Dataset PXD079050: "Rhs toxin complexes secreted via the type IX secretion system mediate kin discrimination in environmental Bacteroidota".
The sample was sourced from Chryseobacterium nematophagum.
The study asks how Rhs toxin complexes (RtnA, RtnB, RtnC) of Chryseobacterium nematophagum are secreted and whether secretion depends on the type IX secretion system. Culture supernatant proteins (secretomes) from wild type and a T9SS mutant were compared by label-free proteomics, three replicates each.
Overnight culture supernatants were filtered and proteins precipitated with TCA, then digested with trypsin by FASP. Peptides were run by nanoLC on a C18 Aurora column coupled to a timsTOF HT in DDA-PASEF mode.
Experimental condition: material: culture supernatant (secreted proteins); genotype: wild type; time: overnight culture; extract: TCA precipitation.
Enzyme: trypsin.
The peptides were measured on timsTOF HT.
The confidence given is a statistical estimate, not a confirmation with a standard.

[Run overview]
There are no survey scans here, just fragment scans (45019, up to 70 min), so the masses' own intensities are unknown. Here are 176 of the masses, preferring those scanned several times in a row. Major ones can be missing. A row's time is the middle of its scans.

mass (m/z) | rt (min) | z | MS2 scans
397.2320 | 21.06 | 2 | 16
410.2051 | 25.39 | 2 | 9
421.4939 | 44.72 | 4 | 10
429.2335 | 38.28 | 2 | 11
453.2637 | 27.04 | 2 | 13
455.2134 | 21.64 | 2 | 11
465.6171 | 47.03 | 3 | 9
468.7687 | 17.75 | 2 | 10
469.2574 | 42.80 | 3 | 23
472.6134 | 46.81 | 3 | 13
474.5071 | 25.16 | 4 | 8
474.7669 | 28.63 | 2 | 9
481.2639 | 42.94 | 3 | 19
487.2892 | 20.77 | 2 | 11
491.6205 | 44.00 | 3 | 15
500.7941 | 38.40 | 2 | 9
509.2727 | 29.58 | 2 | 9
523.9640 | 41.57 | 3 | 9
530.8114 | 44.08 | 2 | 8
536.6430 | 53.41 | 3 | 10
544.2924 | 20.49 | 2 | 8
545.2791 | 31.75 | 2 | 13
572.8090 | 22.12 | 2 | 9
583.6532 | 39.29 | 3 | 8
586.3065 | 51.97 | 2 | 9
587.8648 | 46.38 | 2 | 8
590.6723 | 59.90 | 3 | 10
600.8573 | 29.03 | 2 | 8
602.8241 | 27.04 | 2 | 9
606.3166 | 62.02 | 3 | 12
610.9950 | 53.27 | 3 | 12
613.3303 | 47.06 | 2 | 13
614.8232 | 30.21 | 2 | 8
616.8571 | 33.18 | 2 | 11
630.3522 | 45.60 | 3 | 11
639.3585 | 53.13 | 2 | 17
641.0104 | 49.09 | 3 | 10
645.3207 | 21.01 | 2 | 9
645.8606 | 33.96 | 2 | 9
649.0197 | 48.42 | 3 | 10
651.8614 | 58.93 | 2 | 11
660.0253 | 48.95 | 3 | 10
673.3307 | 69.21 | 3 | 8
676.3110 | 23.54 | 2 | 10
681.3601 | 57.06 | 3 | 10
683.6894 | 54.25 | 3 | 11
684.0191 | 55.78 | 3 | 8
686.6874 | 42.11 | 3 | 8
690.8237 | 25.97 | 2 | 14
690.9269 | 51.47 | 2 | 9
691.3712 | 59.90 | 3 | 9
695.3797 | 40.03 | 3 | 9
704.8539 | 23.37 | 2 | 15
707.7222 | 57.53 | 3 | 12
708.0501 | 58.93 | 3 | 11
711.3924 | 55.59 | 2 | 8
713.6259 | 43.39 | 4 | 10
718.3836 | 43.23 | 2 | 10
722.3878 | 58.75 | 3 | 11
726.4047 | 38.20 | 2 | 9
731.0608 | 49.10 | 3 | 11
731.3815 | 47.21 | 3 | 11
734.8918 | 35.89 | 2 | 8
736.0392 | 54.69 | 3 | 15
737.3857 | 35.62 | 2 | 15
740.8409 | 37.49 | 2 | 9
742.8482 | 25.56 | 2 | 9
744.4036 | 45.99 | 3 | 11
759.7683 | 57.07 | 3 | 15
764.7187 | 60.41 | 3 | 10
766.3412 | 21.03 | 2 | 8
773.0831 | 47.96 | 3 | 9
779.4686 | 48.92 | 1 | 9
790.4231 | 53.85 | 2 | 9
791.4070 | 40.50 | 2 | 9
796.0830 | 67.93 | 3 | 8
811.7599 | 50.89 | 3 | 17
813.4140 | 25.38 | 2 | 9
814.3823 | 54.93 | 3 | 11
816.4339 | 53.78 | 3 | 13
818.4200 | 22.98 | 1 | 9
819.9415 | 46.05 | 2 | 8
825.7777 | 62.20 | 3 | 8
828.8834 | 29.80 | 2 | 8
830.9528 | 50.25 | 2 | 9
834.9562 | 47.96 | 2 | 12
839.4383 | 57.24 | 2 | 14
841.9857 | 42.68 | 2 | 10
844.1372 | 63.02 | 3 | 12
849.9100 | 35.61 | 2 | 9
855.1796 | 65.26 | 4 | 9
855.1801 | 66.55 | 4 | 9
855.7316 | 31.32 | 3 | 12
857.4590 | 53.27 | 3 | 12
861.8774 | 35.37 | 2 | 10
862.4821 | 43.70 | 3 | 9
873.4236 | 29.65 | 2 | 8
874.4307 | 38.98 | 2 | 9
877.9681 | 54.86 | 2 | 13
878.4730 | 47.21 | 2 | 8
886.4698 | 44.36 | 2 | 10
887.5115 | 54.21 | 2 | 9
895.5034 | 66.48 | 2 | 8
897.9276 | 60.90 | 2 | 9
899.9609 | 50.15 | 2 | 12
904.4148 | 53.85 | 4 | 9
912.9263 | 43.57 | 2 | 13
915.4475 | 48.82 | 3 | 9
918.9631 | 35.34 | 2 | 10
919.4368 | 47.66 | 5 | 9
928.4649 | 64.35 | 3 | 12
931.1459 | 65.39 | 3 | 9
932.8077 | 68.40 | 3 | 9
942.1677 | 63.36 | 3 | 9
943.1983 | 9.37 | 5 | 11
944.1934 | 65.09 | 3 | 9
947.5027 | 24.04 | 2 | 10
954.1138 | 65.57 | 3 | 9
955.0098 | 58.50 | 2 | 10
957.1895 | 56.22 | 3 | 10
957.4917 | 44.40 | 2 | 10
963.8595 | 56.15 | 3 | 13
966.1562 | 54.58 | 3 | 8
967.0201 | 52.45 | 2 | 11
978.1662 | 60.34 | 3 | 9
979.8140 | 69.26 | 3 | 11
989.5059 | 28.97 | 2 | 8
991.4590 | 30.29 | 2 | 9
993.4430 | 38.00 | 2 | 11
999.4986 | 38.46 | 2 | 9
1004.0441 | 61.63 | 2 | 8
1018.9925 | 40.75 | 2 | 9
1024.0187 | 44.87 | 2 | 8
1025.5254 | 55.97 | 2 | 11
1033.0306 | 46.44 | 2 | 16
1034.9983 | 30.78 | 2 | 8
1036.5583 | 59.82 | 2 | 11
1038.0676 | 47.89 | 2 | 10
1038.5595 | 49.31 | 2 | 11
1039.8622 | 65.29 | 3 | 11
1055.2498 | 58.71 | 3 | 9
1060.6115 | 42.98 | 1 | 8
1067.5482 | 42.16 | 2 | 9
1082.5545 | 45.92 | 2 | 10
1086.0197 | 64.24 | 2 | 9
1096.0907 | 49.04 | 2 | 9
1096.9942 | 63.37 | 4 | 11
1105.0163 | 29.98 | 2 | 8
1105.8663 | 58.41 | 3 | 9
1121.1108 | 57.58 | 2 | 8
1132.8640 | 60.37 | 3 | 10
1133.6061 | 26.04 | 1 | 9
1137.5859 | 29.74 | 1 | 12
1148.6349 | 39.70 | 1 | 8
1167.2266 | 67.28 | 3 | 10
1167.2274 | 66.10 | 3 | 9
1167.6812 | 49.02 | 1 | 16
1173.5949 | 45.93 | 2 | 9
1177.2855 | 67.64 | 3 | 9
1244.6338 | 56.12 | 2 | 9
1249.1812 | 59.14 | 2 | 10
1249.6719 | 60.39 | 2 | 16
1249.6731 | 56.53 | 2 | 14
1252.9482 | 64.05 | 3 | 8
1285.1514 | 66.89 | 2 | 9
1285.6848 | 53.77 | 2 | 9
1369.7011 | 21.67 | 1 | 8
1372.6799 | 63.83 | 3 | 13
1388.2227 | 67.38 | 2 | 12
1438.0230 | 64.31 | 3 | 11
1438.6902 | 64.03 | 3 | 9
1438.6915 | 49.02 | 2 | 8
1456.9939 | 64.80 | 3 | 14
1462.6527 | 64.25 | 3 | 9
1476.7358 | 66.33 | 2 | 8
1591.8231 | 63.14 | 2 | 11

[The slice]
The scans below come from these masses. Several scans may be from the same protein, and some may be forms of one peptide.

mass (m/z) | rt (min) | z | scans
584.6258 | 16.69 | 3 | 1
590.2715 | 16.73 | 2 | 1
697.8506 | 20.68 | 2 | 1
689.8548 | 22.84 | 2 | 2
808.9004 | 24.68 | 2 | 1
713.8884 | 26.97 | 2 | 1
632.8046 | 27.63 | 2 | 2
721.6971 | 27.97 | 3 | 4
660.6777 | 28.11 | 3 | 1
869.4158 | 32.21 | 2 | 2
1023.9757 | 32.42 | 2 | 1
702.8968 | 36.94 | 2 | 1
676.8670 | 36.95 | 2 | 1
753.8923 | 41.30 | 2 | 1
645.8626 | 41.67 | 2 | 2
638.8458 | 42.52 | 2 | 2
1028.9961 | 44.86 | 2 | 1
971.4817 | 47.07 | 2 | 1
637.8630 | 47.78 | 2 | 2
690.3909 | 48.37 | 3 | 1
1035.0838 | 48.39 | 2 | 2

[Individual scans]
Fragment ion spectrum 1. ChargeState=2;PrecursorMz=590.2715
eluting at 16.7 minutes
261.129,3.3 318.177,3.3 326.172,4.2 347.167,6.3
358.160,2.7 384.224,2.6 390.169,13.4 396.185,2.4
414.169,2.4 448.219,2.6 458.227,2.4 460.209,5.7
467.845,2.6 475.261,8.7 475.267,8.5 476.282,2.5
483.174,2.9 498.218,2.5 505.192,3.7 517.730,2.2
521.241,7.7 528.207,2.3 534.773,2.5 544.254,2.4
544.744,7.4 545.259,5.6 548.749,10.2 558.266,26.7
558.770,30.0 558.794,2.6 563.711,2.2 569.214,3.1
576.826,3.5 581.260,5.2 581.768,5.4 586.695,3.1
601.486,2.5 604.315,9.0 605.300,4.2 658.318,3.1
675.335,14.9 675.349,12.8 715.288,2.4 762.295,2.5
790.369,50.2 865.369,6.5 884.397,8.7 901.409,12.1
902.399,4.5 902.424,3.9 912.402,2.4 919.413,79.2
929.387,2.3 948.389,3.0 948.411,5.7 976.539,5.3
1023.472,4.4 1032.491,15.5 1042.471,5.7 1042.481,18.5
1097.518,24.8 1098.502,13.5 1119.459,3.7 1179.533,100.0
Top candidate: M[Oxidation]IEDAEKDGR (confidence 99%)
Protein: Pyridoxal-phosphate dependent enzyme (D1631_07835, A0A3M7TI18)
Fragment matches: 347.167 y3, 475.261 y4, 604.315 y5, 675.349 y6, 790.369 y7, 919.413 y8, 460.209 y8^2, 1032.491 y9, 261.129 b2, 390.169 b3, 505.192 b4, 948.389 b8, 458.227 y4-17, 658.318 y6-17, 901.409 y8-18, 902.399 y8-17, 326.172 b3-64, 884.397 b8-64, 558.266 precursor-64^2, 581.260 precursor-18^2, 1179.533 precursor, 358.160 internal IED, 558.770 precursor-64^2 M+1, 581.768 precursor-18^2 M+1

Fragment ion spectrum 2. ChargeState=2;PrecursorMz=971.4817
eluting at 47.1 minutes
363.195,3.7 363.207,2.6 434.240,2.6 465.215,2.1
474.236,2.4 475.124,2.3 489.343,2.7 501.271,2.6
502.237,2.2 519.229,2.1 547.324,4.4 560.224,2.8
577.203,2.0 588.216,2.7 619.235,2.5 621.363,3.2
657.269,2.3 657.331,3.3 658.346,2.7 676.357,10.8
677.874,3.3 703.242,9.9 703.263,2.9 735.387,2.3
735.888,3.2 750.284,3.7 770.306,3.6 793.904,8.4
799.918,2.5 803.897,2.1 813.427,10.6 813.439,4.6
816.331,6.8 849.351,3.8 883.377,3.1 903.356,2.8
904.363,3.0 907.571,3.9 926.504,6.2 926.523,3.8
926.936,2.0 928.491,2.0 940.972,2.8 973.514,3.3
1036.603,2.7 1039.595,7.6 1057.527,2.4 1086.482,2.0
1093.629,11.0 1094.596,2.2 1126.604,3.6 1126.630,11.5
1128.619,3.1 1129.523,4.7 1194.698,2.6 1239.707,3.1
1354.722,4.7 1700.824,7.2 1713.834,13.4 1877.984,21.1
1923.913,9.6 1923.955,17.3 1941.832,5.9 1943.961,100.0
Top candidate: AGIDM[Oxidation]DMVGEGFLTTLKK (confidence 65%); else AGIDMDM[Oxidation]VGEGFLTTLKK (confidence 25%)
Too few site-determining ions to place the modification firmly.
Protein: Periplasmic beta-glucosidase (bglX, A0A3M7L6Z4)
Fragment matches (best match): 489.343 y4, 907.571 y8, 1036.603 y9, 1093.629 y10, 547.324 y10^2, 1700.824 y15, 619.235 b6, 750.284 b7, 849.351 b8

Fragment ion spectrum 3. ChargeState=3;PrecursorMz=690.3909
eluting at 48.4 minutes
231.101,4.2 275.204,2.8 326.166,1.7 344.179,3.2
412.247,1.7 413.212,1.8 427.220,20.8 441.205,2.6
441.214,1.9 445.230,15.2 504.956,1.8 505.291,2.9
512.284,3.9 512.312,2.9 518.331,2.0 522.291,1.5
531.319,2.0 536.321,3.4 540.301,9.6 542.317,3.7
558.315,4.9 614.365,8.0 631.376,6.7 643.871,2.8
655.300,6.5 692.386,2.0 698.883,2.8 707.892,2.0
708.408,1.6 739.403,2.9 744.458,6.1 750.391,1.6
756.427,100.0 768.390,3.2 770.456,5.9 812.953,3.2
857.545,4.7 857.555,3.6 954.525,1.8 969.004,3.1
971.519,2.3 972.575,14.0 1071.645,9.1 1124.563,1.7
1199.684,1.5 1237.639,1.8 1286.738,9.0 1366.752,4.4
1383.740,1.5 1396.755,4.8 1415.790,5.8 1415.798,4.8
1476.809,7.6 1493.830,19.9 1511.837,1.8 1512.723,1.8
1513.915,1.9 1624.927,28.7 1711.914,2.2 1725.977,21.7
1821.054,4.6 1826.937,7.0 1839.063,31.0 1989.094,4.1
Top candidate: TEITIPQSQVDLLNELKK (confidence 99%)
Protein: Periplasmic beta-glucosidase (bglX, A0A3M7L6Z4)
Fragment matches: 275.204 y2, 631.376 y5, 744.458 y6, 857.545 y7, 972.575 y8, 1071.645 y9, 536.321 y9^2, 1199.684 y10, 1286.738 y11, 643.871 y11^2, 707.892 y12^2, 1511.837 y13, 756.427 y13^2, 1624.927 y14, 812.953 y14^2, 1725.977 y15, 1839.063 y16, 231.101 b2, 344.179 b3, 445.230 b4, 558.315 b5, 1396.755 y12-18, 698.883 y12-18^2, 1493.830 y13-18, 1821.054 y16-18, 326.166 b3-18, 427.220 b4-18, 540.301 b5-18, 655.300 internal PQSQVD

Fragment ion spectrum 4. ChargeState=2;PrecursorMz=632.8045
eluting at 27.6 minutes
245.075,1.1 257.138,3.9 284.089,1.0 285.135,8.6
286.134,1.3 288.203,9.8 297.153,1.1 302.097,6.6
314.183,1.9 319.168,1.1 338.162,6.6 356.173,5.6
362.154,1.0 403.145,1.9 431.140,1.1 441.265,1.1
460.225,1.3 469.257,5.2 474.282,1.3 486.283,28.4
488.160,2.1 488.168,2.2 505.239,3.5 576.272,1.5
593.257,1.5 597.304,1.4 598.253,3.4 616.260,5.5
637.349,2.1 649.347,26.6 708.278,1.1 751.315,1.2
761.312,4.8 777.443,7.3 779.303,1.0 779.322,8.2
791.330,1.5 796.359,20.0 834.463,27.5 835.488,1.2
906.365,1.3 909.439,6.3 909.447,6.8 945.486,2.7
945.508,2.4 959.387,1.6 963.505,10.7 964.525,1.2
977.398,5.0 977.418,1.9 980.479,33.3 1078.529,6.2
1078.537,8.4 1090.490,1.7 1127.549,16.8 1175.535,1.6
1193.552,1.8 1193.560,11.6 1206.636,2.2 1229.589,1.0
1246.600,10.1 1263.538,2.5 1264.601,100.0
Top candidate: HFALYGAGESGR (confidence 99%)
Protein: Periplasmic beta-glucosidase (bglX, A0A3M7L6Z4)
Fragment matches: 319.168 y3, 505.239 y5, 576.272 y6, 796.359 y8, 909.439 y9, 980.479 y10, 1127.549 y11, 285.135 b2, 356.173 b3, 469.257 b4, 1090.490 b11, 616.260 y7-17, 779.322 y8-17, 338.162 b3-18, 257.138 a2, 1264.601 precursor

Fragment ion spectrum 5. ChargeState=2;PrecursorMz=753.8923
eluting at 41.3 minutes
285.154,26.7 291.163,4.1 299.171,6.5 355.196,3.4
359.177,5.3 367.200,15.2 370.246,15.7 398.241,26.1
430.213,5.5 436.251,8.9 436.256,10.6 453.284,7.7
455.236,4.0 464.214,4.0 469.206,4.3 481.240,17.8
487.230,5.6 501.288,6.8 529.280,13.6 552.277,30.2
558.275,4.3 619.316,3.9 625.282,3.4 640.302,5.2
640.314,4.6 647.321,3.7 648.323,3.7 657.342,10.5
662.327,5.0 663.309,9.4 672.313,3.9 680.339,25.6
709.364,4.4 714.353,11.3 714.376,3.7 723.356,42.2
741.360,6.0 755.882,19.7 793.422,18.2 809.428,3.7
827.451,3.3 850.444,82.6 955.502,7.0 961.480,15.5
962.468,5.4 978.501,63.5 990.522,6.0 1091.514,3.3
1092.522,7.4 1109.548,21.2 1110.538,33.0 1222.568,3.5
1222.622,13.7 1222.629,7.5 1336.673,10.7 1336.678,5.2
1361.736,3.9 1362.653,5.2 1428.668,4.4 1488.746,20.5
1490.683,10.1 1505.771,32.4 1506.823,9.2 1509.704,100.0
Top candidate: AVNLMQGLQANYGK (confidence 99%)
Protein: Periplasmic beta-glucosidase (bglX, A0A3M7L6Z4)
Fragment matches: 367.200 y3, 481.240 y4, 552.277 y5, 680.339 y6, 793.422 y7, 850.444 y8, 978.501 y9, 1109.548 y10, 1222.622 y11, 1336.673 y12, 285.154 b3, 398.241 b4, 529.280 b5, 657.342 b6, 714.353 b7, 827.451 b8, 955.502 b9, 464.214 y4-17, 663.309 y6-17, 961.480 y9-17, 1092.522 y10-17, 640.314 b6-17, 809.428 b8-18, 370.246 a4, 501.288 a5, 299.171 internal QGL, 359.177 internal NLM, 430.213 internal LMQG

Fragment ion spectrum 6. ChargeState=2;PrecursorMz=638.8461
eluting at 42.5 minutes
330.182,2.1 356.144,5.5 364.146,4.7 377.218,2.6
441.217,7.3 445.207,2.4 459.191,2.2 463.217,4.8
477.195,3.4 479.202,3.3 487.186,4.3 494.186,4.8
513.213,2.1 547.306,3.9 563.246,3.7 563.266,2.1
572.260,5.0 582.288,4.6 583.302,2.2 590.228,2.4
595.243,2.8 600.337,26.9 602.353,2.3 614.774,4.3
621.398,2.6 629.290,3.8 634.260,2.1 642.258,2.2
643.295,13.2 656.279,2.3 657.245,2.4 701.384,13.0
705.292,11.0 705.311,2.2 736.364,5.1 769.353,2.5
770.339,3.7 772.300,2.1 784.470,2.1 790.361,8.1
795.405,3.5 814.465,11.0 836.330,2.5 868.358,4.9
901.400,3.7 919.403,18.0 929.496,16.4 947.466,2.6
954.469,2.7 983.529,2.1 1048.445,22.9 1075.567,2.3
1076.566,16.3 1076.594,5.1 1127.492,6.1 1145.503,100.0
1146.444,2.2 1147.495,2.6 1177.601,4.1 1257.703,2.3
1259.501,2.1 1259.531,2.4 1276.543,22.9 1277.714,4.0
Top candidate: VTFDITPENLK (confidence 99%)
Protein: Periplasmic beta-glucosidase (bglX, A0A3M7L6Z4)
Fragment matches: 600.337 y5, 701.384 y6, 814.465 y7, 929.496 y8, 1076.566 y9, 1177.601 y10, 463.217 b4, 583.302 y5-17, 330.182 b3-18, 445.207 b4-18
Probably co-isolated: MPEEFAMYMK, 2+, precursor 638.78. Ions: 441.217 y3, 487.186 b4, 572.260 y4, 634.260 b5, 643.295 y5, 705.292 b6, 790.361 y6, 836.330 b7, 919.403 y7, 1048.445 y8, 1145.503 y9

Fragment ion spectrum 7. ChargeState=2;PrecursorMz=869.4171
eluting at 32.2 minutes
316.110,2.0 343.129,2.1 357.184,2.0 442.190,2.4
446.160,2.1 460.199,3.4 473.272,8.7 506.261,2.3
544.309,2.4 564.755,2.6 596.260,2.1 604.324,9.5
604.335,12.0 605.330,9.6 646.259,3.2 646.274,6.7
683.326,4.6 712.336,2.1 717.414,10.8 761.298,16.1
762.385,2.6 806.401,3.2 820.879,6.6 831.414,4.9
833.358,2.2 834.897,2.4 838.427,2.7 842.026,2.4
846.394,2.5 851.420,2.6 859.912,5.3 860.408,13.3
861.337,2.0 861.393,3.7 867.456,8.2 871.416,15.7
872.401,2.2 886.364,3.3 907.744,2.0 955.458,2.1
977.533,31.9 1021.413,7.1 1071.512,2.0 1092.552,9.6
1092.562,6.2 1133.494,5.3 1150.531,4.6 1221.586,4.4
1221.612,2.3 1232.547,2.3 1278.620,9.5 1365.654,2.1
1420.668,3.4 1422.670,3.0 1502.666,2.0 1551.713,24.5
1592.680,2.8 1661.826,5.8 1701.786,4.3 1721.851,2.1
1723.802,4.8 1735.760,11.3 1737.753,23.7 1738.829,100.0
Top candidate: VSEGSGEDPYLGSEIAK (confidence 99%)
Protein: Periplasmic beta-glucosidase (bglX, A0A3M7L6Z4)
Fragment matches: 604.335 y6, 717.414 y7, 977.533 y9, 1092.562 y10, 1221.612 y11, 1278.620 y12, 1365.654 y13, 683.326 y13^2, 1422.670 y14, 1551.713 y15, 460.199 b5, 646.274 b7, 761.298 b8, 1021.413 b10, 442.190 b5-18, 1502.666 b15-18, 860.408 precursor-18^2

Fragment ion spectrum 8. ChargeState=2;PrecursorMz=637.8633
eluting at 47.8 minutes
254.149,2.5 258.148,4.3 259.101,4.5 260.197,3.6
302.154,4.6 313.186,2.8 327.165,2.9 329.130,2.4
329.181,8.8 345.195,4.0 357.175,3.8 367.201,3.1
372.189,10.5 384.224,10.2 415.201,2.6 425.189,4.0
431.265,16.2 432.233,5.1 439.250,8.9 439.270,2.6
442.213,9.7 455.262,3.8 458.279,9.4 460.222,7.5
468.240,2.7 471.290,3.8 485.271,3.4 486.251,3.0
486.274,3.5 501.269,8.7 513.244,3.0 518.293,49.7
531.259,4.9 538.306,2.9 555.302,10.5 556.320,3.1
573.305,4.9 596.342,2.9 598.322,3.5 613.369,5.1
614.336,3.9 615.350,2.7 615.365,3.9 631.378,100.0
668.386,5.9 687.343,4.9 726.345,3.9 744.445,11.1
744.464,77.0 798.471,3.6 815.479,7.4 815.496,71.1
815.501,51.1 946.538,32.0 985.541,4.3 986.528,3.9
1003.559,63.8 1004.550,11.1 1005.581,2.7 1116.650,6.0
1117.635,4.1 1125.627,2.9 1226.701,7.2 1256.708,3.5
Top candidate: ASLGMAILSNGLK (confidence 99%)
Protein: Uncharacterized protein (D1632_05550, A0A3M7LFU7)
Fragment matches: 260.197 y2, 431.265 y4, 518.293 y5, 631.378 y6, 744.464 y7, 815.496 y8, 946.538 y9, 1003.559 y10, 1116.650 y11, 329.181 b4, 460.222 b5, 531.259 b6, 501.269 y5-17, 613.369 y6-18, 798.471 y8-17, 985.541 y10-18, 986.528 y10-17, 254.149 b3-18, 442.213 b5-18, 513.244 b6-18, 259.101 internal SNG, 302.154 internal LGM, 372.189 internal LSNG

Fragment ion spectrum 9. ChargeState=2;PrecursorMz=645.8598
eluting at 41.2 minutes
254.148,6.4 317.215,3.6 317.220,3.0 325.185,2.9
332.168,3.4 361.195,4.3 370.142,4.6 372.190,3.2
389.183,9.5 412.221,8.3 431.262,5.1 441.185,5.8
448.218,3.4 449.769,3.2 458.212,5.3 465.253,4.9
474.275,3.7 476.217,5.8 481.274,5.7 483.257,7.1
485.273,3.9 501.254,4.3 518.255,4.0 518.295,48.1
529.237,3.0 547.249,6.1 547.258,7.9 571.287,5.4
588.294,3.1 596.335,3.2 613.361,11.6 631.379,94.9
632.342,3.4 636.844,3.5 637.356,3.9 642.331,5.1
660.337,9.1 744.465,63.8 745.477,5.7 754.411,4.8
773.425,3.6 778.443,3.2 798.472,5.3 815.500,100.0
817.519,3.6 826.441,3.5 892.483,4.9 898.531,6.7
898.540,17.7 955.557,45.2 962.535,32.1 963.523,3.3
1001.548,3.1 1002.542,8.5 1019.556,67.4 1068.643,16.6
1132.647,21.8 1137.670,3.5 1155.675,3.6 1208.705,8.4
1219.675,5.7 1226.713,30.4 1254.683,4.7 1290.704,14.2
Compared with scan 8, this peptide measures about 15.99 Da heavier. Recurring here: that scan's y4, y5, y6, y7 and y8. Shifted by that mass: that scan's b5 to 476.217, b6 to 547.258, y9 to 962.535, y10 to 1019.556, y11 to 1132.647.
Top candidate: ASLGM[Oxidation]AILSNGLK (confidence 99%)
Protein: Uncharacterized protein (D1632_05550, A0A3M7LFU7)
Fragment matches: 317.220 y3, 431.262 y4, 518.295 y5, 631.379 y6, 744.465 y7, 815.500 y8, 962.535 y9, 1019.556 y10, 1132.647 y11, 1219.675 y12, 476.217 b5, 547.258 b6, 660.337 b7, 773.425 b8, 798.472 y8-17, 898.540 y9-64, 955.557 y10-64, 1001.548 y10-18, 1002.542 y10-17, 1068.643 y11-64, 1155.675 y12-64, 254.148 b3-18, 412.221 b5-64, 458.212 b5-18, 483.257 b6-64, 642.331 b7-18, 632.342 a7, 1290.704 precursor, 372.190 internal LSNG, 389.183 internal LGM[Oxidation]A

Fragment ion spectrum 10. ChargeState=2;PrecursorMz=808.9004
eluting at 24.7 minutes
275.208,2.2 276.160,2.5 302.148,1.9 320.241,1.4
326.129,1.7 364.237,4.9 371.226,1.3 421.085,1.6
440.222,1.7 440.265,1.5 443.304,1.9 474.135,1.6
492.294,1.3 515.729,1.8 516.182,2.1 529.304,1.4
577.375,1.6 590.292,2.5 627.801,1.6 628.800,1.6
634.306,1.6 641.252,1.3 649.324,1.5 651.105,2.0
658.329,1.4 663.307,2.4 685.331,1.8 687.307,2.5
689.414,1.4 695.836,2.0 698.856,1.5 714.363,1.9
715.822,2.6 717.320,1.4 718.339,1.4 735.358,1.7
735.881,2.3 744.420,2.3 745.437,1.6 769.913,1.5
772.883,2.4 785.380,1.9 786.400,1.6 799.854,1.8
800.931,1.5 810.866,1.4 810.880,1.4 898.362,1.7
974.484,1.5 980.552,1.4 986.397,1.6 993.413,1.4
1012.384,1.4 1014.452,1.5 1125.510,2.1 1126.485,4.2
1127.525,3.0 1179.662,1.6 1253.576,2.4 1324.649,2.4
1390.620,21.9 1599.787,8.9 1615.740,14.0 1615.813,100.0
Top candidate: ILHQLNNETDYEK (confidence 90%)
Protein: ABC transporter ATP-binding protein (D1632_16705, A0A3M7L7G2)
Fragment matches: 276.160 y2, 898.362 y7, 1125.510 y9, 1253.576 y10, 1390.620 y11, 364.237 b3, 492.294 b4, 687.307 y11-17^2

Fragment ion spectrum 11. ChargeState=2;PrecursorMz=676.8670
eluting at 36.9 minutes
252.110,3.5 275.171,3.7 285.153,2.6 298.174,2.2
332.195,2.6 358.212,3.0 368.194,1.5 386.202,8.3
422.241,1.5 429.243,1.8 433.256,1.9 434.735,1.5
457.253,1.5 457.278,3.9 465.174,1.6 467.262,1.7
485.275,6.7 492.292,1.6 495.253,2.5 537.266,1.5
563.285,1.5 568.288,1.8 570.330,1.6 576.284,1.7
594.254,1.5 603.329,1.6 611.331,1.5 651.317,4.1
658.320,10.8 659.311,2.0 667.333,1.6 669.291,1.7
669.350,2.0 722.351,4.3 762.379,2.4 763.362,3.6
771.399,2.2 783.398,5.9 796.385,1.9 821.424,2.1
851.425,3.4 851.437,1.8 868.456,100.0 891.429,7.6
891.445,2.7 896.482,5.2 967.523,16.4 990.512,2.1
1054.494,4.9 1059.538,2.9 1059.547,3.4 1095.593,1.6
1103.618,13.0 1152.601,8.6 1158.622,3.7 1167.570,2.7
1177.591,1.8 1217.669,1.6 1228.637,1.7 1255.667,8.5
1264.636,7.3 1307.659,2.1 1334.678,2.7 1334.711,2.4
Top candidate: SLGQVPIYYNAK (confidence 99%)
Protein: Periplasmic beta-glucosidase (bglX, A0A3M7L6Z4)
Fragment matches: 332.195 y3, 495.253 y4, 658.320 y5, 771.399 y6, 868.456 y7, 434.735 y7^2, 967.523 y8, 1095.593 y9, 1152.601 y10, 386.202 b4, 485.275 b5, 851.425 y7-17, 568.288 y10-17^2, 368.194 b4-18, 467.262 b5-18, 457.278 a5, 285.153 internal GQV, 651.317 internal PIYYN, 722.351 internal PIYYNA

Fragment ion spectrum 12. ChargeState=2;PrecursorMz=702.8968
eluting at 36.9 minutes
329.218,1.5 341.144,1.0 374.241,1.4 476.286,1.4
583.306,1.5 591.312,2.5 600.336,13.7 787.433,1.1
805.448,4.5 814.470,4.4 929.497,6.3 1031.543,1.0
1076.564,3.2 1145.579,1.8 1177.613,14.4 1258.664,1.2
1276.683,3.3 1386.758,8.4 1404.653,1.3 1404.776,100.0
Compared with scan 6, this peptide measures about 128.10 Da heavier. Shared peaks include that scan's y5, y7, y8, y9 and y10. Moved by the same mass: scan 6's b4 to 591.312 (b5 here).
Top candidate: KVTFDITPENLK (confidence 99%)
Protein: Periplasmic beta-glucosidase (bglX, A0A3M7L6Z4)
Fragment matches: 374.241 y3, 600.336 y5, 814.470 y7, 929.497 y8, 1076.564 y9, 1177.613 y10, 1276.683 y11, 329.218 b3, 476.286 b4, 591.312 b5, 805.448 b7, 1031.543 b9, 1145.579 b10, 1258.664 b11, 583.306 y5-17, 787.433 b7-18, 1404.776 precursor, 341.144 internal PEN

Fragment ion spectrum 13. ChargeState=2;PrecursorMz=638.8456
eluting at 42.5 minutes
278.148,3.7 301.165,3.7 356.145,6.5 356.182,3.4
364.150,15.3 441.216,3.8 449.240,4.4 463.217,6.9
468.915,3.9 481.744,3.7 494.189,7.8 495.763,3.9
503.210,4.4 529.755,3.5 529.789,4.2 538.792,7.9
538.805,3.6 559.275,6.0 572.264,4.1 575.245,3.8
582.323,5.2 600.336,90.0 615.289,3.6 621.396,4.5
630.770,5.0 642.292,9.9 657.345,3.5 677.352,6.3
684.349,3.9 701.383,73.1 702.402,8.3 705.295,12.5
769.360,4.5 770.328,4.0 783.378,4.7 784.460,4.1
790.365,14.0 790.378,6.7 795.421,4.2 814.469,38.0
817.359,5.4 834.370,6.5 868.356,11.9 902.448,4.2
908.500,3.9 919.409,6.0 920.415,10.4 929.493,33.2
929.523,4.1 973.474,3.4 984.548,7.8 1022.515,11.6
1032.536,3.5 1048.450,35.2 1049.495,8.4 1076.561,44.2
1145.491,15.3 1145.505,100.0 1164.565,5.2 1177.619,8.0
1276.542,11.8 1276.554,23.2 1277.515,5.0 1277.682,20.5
The same precursor as scan 6 and at about the same time. The peaks in common include scan 6's b4, y5, y6, y7, y8, y9 and y10.
Top candidate: VTFDITPENLK (confidence 99%)
Protein: Periplasmic beta-glucosidase (bglX, A0A3M7L6Z4)
Fragment matches: 600.336 y5, 701.383 y6, 814.469 y7, 929.493 y8, 1076.561 y9, 538.792 y9^2, 1177.619 y10, 463.217 b4, 677.352 b6, 582.323 y5-18, 684.349 y6-17, 364.150 internal TFD
Probably co-isolated: MPEEFAMYMK, 2+, precursor 638.78. Ions: 441.216 y3, 705.295 b6, 790.365 y6, 919.409 y7, 1048.450 y8, 1145.505 y9

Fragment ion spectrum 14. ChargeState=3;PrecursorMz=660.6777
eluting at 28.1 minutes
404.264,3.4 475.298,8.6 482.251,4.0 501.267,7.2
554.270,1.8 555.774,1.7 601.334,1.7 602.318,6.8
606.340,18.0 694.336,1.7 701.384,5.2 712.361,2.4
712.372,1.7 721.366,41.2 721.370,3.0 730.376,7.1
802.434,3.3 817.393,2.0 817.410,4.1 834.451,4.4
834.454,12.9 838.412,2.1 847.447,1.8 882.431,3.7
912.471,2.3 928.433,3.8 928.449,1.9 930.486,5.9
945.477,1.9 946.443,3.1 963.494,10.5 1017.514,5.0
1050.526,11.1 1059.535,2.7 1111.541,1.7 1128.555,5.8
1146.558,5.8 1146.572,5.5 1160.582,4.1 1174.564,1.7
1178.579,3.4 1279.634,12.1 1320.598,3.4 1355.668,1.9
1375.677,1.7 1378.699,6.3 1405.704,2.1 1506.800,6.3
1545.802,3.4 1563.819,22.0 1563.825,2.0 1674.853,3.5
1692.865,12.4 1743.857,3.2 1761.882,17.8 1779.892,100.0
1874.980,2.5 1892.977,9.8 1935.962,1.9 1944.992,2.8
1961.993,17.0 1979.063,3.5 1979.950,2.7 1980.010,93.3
Top candidate: SLSEGKVTQSEIDMATKR (confidence 99%)
Protein: Periplasmic beta-glucosidase (bglX, A0A3M7L6Z4)
Fragment matches: 404.264 y3, 475.298 y4, 606.340 y5, 721.366 y6, 834.451 y7, 963.494 y8, 482.251 y8^2, 1050.526 y9, 1178.579 y10, 1279.634 y11, 1378.699 y12, 1506.800 y13, 1563.819 y14, 1692.865 y15, 1779.892 y16, 1892.977 y17, 602.318 b6, 701.384 b7, 802.434 b8, 930.486 b9, 1017.514 b10, 1146.558 b11, 945.477 y8-18, 1160.582 y10-18, 1545.802 y14-18, 1674.853 y15-18, 1761.882 y16-18, 1874.980 y17-18, 912.471 b9-18, 1128.555 b11-18, 1980.010 precursor

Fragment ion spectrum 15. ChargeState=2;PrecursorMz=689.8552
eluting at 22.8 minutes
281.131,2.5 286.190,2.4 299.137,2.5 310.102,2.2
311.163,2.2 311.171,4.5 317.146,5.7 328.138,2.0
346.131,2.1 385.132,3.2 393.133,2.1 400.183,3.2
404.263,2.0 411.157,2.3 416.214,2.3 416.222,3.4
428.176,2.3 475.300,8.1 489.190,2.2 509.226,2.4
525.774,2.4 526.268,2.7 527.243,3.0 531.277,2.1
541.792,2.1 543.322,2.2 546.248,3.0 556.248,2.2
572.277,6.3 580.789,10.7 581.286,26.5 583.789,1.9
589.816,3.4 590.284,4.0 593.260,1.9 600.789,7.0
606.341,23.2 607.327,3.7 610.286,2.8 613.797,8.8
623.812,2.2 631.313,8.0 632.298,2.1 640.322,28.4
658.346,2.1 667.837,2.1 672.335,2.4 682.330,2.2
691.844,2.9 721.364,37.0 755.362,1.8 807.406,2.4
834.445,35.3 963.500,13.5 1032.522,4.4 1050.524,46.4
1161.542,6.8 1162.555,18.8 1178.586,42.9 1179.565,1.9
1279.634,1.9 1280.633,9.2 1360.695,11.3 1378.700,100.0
Compared with scan 14, this peptide measures about 601.32 Da lighter. Recurring here: that scan's y4, y5, y6, y7, y8, y9, y10 and y11.
Top candidate: VTQSEIDMATKR (confidence 99%)
Protein: Periplasmic beta-glucosidase (bglX, A0A3M7L6Z4)
Fragment matches: 404.263 y3, 475.300 y4, 606.341 y5, 721.364 y6, 834.445 y7, 963.500 y8, 1050.524 y9, 525.774 y9^2, 1178.586 y10, 1279.634 y11, 640.322 y11^2, 416.214 b4, 658.346 b6, 286.190 y2-17, 1032.522 y9-18, 1161.542 y10-17, 580.789 y10-18^2, 581.286 y10-17^2, 631.313 y11-18^2, 311.171 b3-18, 527.243 b5-18, 755.362 b7-18, 1378.700 precursor, 299.137 internal TQS-18, 317.146 internal TQS

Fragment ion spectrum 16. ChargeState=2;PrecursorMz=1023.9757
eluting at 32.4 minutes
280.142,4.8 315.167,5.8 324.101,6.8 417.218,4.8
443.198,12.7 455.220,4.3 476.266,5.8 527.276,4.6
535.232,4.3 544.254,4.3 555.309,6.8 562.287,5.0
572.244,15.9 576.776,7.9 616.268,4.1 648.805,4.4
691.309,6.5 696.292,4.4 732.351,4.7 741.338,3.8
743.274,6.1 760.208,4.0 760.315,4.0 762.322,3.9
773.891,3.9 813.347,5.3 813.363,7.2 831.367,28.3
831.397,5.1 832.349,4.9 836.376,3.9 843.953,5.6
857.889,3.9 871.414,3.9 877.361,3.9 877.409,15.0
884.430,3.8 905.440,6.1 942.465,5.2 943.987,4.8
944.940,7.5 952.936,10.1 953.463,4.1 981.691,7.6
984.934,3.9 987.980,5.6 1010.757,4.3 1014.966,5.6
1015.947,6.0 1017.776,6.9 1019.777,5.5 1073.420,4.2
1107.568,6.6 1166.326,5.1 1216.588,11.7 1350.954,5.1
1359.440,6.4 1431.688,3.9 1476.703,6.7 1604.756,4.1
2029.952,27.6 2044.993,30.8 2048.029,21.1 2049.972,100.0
Top candidate: AAHYESTAPEIWEQTEGK (confidence 99%)
Protein: Pyridoxal-phosphate dependent enzyme (D1631_07835, A0A3M7TI18)
Fragment matches: 562.287 y5, 877.409 y7, 1216.588 y10, 1604.756 y14, 952.936 y16^2, 280.142 b3, 443.198 b4, 572.244 b5, 760.315 b7, 831.367 b8, 857.889 b15^2, 315.167 y3-18, 813.347 b8-18, 576.776 b11-18^2, 544.254 a5, 1014.966 precursor-18^2

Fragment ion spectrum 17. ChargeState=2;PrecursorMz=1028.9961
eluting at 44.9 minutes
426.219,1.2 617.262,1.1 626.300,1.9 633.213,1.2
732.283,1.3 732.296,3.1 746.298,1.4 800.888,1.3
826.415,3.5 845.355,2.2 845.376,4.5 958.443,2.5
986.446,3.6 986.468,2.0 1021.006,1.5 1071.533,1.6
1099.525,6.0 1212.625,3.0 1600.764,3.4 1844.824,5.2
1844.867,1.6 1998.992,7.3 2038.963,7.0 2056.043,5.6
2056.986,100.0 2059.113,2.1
Top candidate: VIEDC[Carbamidomethyl]DIIIC[Carbamidomethyl]SLAEHNR (confidence 99%)
Protein: NADPH-dependent oxidoreductase (D1631_15360, A0A3M7TIT5)
Fragment matches: 426.219 y3, 626.300 y5, 826.415 y7, 986.446 y8, 1099.525 y9, 1212.625 y10, 1600.764 y13, 800.888 y13^2, 1844.824 y15, 617.262 b5, 732.283 b6, 845.376 b7, 958.443 b8, 1071.533 b9, 2056.986 precursor

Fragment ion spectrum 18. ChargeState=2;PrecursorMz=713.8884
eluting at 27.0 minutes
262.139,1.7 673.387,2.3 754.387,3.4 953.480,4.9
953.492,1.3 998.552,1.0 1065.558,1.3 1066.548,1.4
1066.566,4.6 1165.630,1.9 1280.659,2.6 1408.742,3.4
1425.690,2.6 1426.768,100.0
Top candidate: NTGRPLDQALVDK (confidence 99%)
Protein: Periplasmic beta-glucosidase (bglX, A0A3M7L6Z4)
Fragment matches: 262.139 y2, 673.387 y6, 998.552 y9, 754.387 b7, 953.480 b9, 1066.566 b10, 1165.630 b11, 1280.659 b12, 1426.768 precursor

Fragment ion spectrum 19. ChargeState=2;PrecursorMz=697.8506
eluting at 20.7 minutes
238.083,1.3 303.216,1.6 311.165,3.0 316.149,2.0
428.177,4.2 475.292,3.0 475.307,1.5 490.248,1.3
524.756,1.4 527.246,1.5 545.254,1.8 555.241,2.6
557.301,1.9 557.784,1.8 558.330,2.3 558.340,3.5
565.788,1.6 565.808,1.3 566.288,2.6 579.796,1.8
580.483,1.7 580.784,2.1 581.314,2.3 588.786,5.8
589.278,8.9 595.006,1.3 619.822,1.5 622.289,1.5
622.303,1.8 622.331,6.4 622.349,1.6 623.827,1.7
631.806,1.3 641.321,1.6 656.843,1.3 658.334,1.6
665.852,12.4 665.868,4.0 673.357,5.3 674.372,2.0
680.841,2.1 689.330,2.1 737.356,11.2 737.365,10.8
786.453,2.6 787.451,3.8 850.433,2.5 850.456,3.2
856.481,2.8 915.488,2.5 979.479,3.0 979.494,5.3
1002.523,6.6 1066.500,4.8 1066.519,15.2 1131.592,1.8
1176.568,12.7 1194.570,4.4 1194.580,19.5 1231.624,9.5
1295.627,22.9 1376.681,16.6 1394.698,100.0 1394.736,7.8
Relative to scan 15, the neutral mass is about 15.99 Da heavier. Shared peaks include scan 15's b6 and y4. Moved by the same mass: scan 15's y5 to 622.331, y6 to 737.365, y7 to 850.456, y8 to 979.494, y9 to 1066.519.
Top candidate: VTQSEIDM[Oxidation]ATKR (confidence 99%)
Protein: Periplasmic beta-glucosidase (bglX, A0A3M7L6Z4)
Fragment matches: 303.216 y2, 475.292 y4, 622.331 y5, 737.365 y6, 850.456 y7, 979.494 y8, 490.248 y8^2, 1066.519 y9, 1194.580 y10, 1295.627 y11, 545.254 b5, 658.334 b6, 558.340 y5-64, 786.453 y7-64, 915.488 y8-64, 1002.523 y9-64, 524.756 y9-18^2, 1176.568 y10-18, 588.786 y10-18^2, 589.278 y10-17^2, 1231.624 y11-64, 527.246 b5-18, 641.321 b6-17, 665.852 precursor-64^2, 689.330 precursor-17^2, 1394.698 precursor

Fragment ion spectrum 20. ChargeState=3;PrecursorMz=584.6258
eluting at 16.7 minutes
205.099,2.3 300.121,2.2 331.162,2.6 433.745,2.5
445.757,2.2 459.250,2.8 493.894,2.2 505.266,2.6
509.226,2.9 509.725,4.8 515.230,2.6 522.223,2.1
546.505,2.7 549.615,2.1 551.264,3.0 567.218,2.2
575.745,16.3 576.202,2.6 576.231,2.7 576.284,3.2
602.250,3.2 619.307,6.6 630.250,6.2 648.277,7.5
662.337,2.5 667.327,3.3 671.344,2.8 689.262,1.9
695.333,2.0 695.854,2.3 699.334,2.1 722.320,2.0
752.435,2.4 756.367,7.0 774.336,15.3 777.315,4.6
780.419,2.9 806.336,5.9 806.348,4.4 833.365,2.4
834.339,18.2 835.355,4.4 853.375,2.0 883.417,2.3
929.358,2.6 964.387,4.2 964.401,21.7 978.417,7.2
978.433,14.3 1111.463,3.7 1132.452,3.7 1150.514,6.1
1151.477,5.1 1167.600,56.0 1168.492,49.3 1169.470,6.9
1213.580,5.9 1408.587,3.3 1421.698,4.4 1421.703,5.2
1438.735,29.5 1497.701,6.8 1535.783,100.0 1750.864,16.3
Top candidate: SEPPKENTIHNSSPSK (confidence 99%)
Protein: ABC transporter ATP-binding protein (D1632_16705, A0A3M7L7G2)
Fragment matches: 505.266 y5, 619.307 y6, 756.367 y7, 1213.580 y11, 671.344 y12^2, 1438.735 y13, 1535.783 y14, 883.417 b8, 662.337 y12-18^2, 1421.703 y13-17

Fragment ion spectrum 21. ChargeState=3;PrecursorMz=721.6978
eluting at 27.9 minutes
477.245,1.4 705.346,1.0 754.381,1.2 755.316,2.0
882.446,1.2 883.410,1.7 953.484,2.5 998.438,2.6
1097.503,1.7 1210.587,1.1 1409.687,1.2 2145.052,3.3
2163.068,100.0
Against scan 18, this peptide measures about 736.31 Da heavier. The peaks in common include scan 18's b7 and b9. Shifted by that mass: scan 18's y2 to 998.438 (y7 here), y6 to 1409.687 (y11 here).
Top candidate: NTGRPLDQALVDKC[Carbamidomethyl]EYQR (confidence 90%)
Protein: Periplasmic beta-glucosidase (bglX, A0A3M7L6Z4)
Fragment matches: 755.316 y5, 883.410 y6, 998.438 y7, 1097.503 y8, 1210.587 y9, 1409.687 y11, 705.346 y11^2, 754.381 b7, 882.446 b8, 953.484 b9, 477.245 b9^2, 2163.068 precursor

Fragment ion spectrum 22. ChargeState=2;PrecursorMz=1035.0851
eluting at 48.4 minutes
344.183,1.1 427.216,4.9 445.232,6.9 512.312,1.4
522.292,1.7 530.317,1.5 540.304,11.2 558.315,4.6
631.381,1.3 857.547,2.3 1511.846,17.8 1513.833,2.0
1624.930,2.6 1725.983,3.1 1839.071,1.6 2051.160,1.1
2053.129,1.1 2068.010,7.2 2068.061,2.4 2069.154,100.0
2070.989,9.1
Same neutral mass as scan 3, at another charge and at about the same time. Recurring here: scan 3's b4, b5, y5, y7, y13, y14, y15 and y16.
Top candidate: TEITIPQSQVDLLNELKK (confidence 90%)
Protein: Periplasmic beta-glucosidase (bglX, A0A3M7L6Z4)
Fragment matches: 631.381 y5, 857.547 y7, 1511.846 y13, 1624.930 y14, 1725.983 y15, 1839.071 y16, 344.183 b3, 445.232 b4, 558.315 b5, 427.216 b4-18, 540.304 b5-18, 530.317 a5, 2069.154 precursor

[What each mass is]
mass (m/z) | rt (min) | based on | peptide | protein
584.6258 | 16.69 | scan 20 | SEPPKENTIHNSSPSK | ABC transporter ATP-binding protein (A0A3M7L7G2)
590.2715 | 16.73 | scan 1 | M[Oxidation]IEDAEKDGR | Pyridoxal-phosphate dependent enzyme (A0A3M7TI18)
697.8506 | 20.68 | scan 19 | VTQSEIDM[Oxidation]ATKR | bglX
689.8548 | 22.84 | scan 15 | VTQSEIDMATKR | bglX
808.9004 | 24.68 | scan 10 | ILHQLNNETDYEK | ABC transporter ATP-binding protein (A0A3M7L7G2)
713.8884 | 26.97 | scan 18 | NTGRPLDQALVDK | bglX
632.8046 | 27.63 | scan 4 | HFALYGAGESGR | bglX
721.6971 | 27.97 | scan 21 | NTGRPLDQALVDKC[Carbamidomethyl]EYQR | bglX
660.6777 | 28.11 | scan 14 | SLSEGKVTQSEIDMATKR | bglX
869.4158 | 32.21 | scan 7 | VSEGSGEDPYLGSEIAK | bglX
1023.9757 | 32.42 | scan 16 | AAHYESTAPEIWEQTEGK | Pyridoxal-phosphate dependent enzyme (A0A3M7TI18)
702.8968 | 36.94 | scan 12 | KVTFDITPENLK | bglX
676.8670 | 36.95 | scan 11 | SLGQVPIYYNAK | bglX
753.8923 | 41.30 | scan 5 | AVNLMQGLQANYGK | bglX
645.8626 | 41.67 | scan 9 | ASLGM[Oxidation]AILSNGLK | Uncharacterized protein (A0A3M7LFU7)
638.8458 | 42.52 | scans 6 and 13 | VTFDITPENLK | bglX
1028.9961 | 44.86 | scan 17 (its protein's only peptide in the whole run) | VIEDC[Carbamidomethyl]DIIIC[Carbamidomethyl]SLAEHNR | NADPH-dependent oxidoreductase (A0A3M7TIT5) (rests on one peptide)
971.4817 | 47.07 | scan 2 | AGIDM[Oxidation]DMVGEGFLTTLKK (site uncertain) | bglX
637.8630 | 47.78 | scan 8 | ASLGMAILSNGLK | Uncharacterized protein (A0A3M7LFU7)
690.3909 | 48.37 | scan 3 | TEITIPQSQVDLLNELKK | bglX
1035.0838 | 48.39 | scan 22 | TEITIPQSQVDLLNELKK | bglX

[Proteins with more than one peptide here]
- Scans 1 and 16: 2 peptides of Pyridoxal-phosphate dependent enzyme (D1631_07835, A0A3M7TI18). These scans cover residues 52-61 and 156-173 of its 327 residues.
- Scans 2, 3, 4, 5, 6, 7, 11, 12, 13, 14, 15, 18, 19, 21 and 22: 12 peptides of Periplasmic beta-glucosidase (bglX, A0A3M7L6Z4). These scans cover residues 178-194, 217-228, 320-355, 443-456, 527-544, 606-635 and 729-740 of its 775 residues.
- Scans 10 and 20: 2 peptides of ABC transporter ATP-binding protein (D1632_16705, A0A3M7L7G2). These scans cover residues 542-557 and 586-598 of its 630 residues.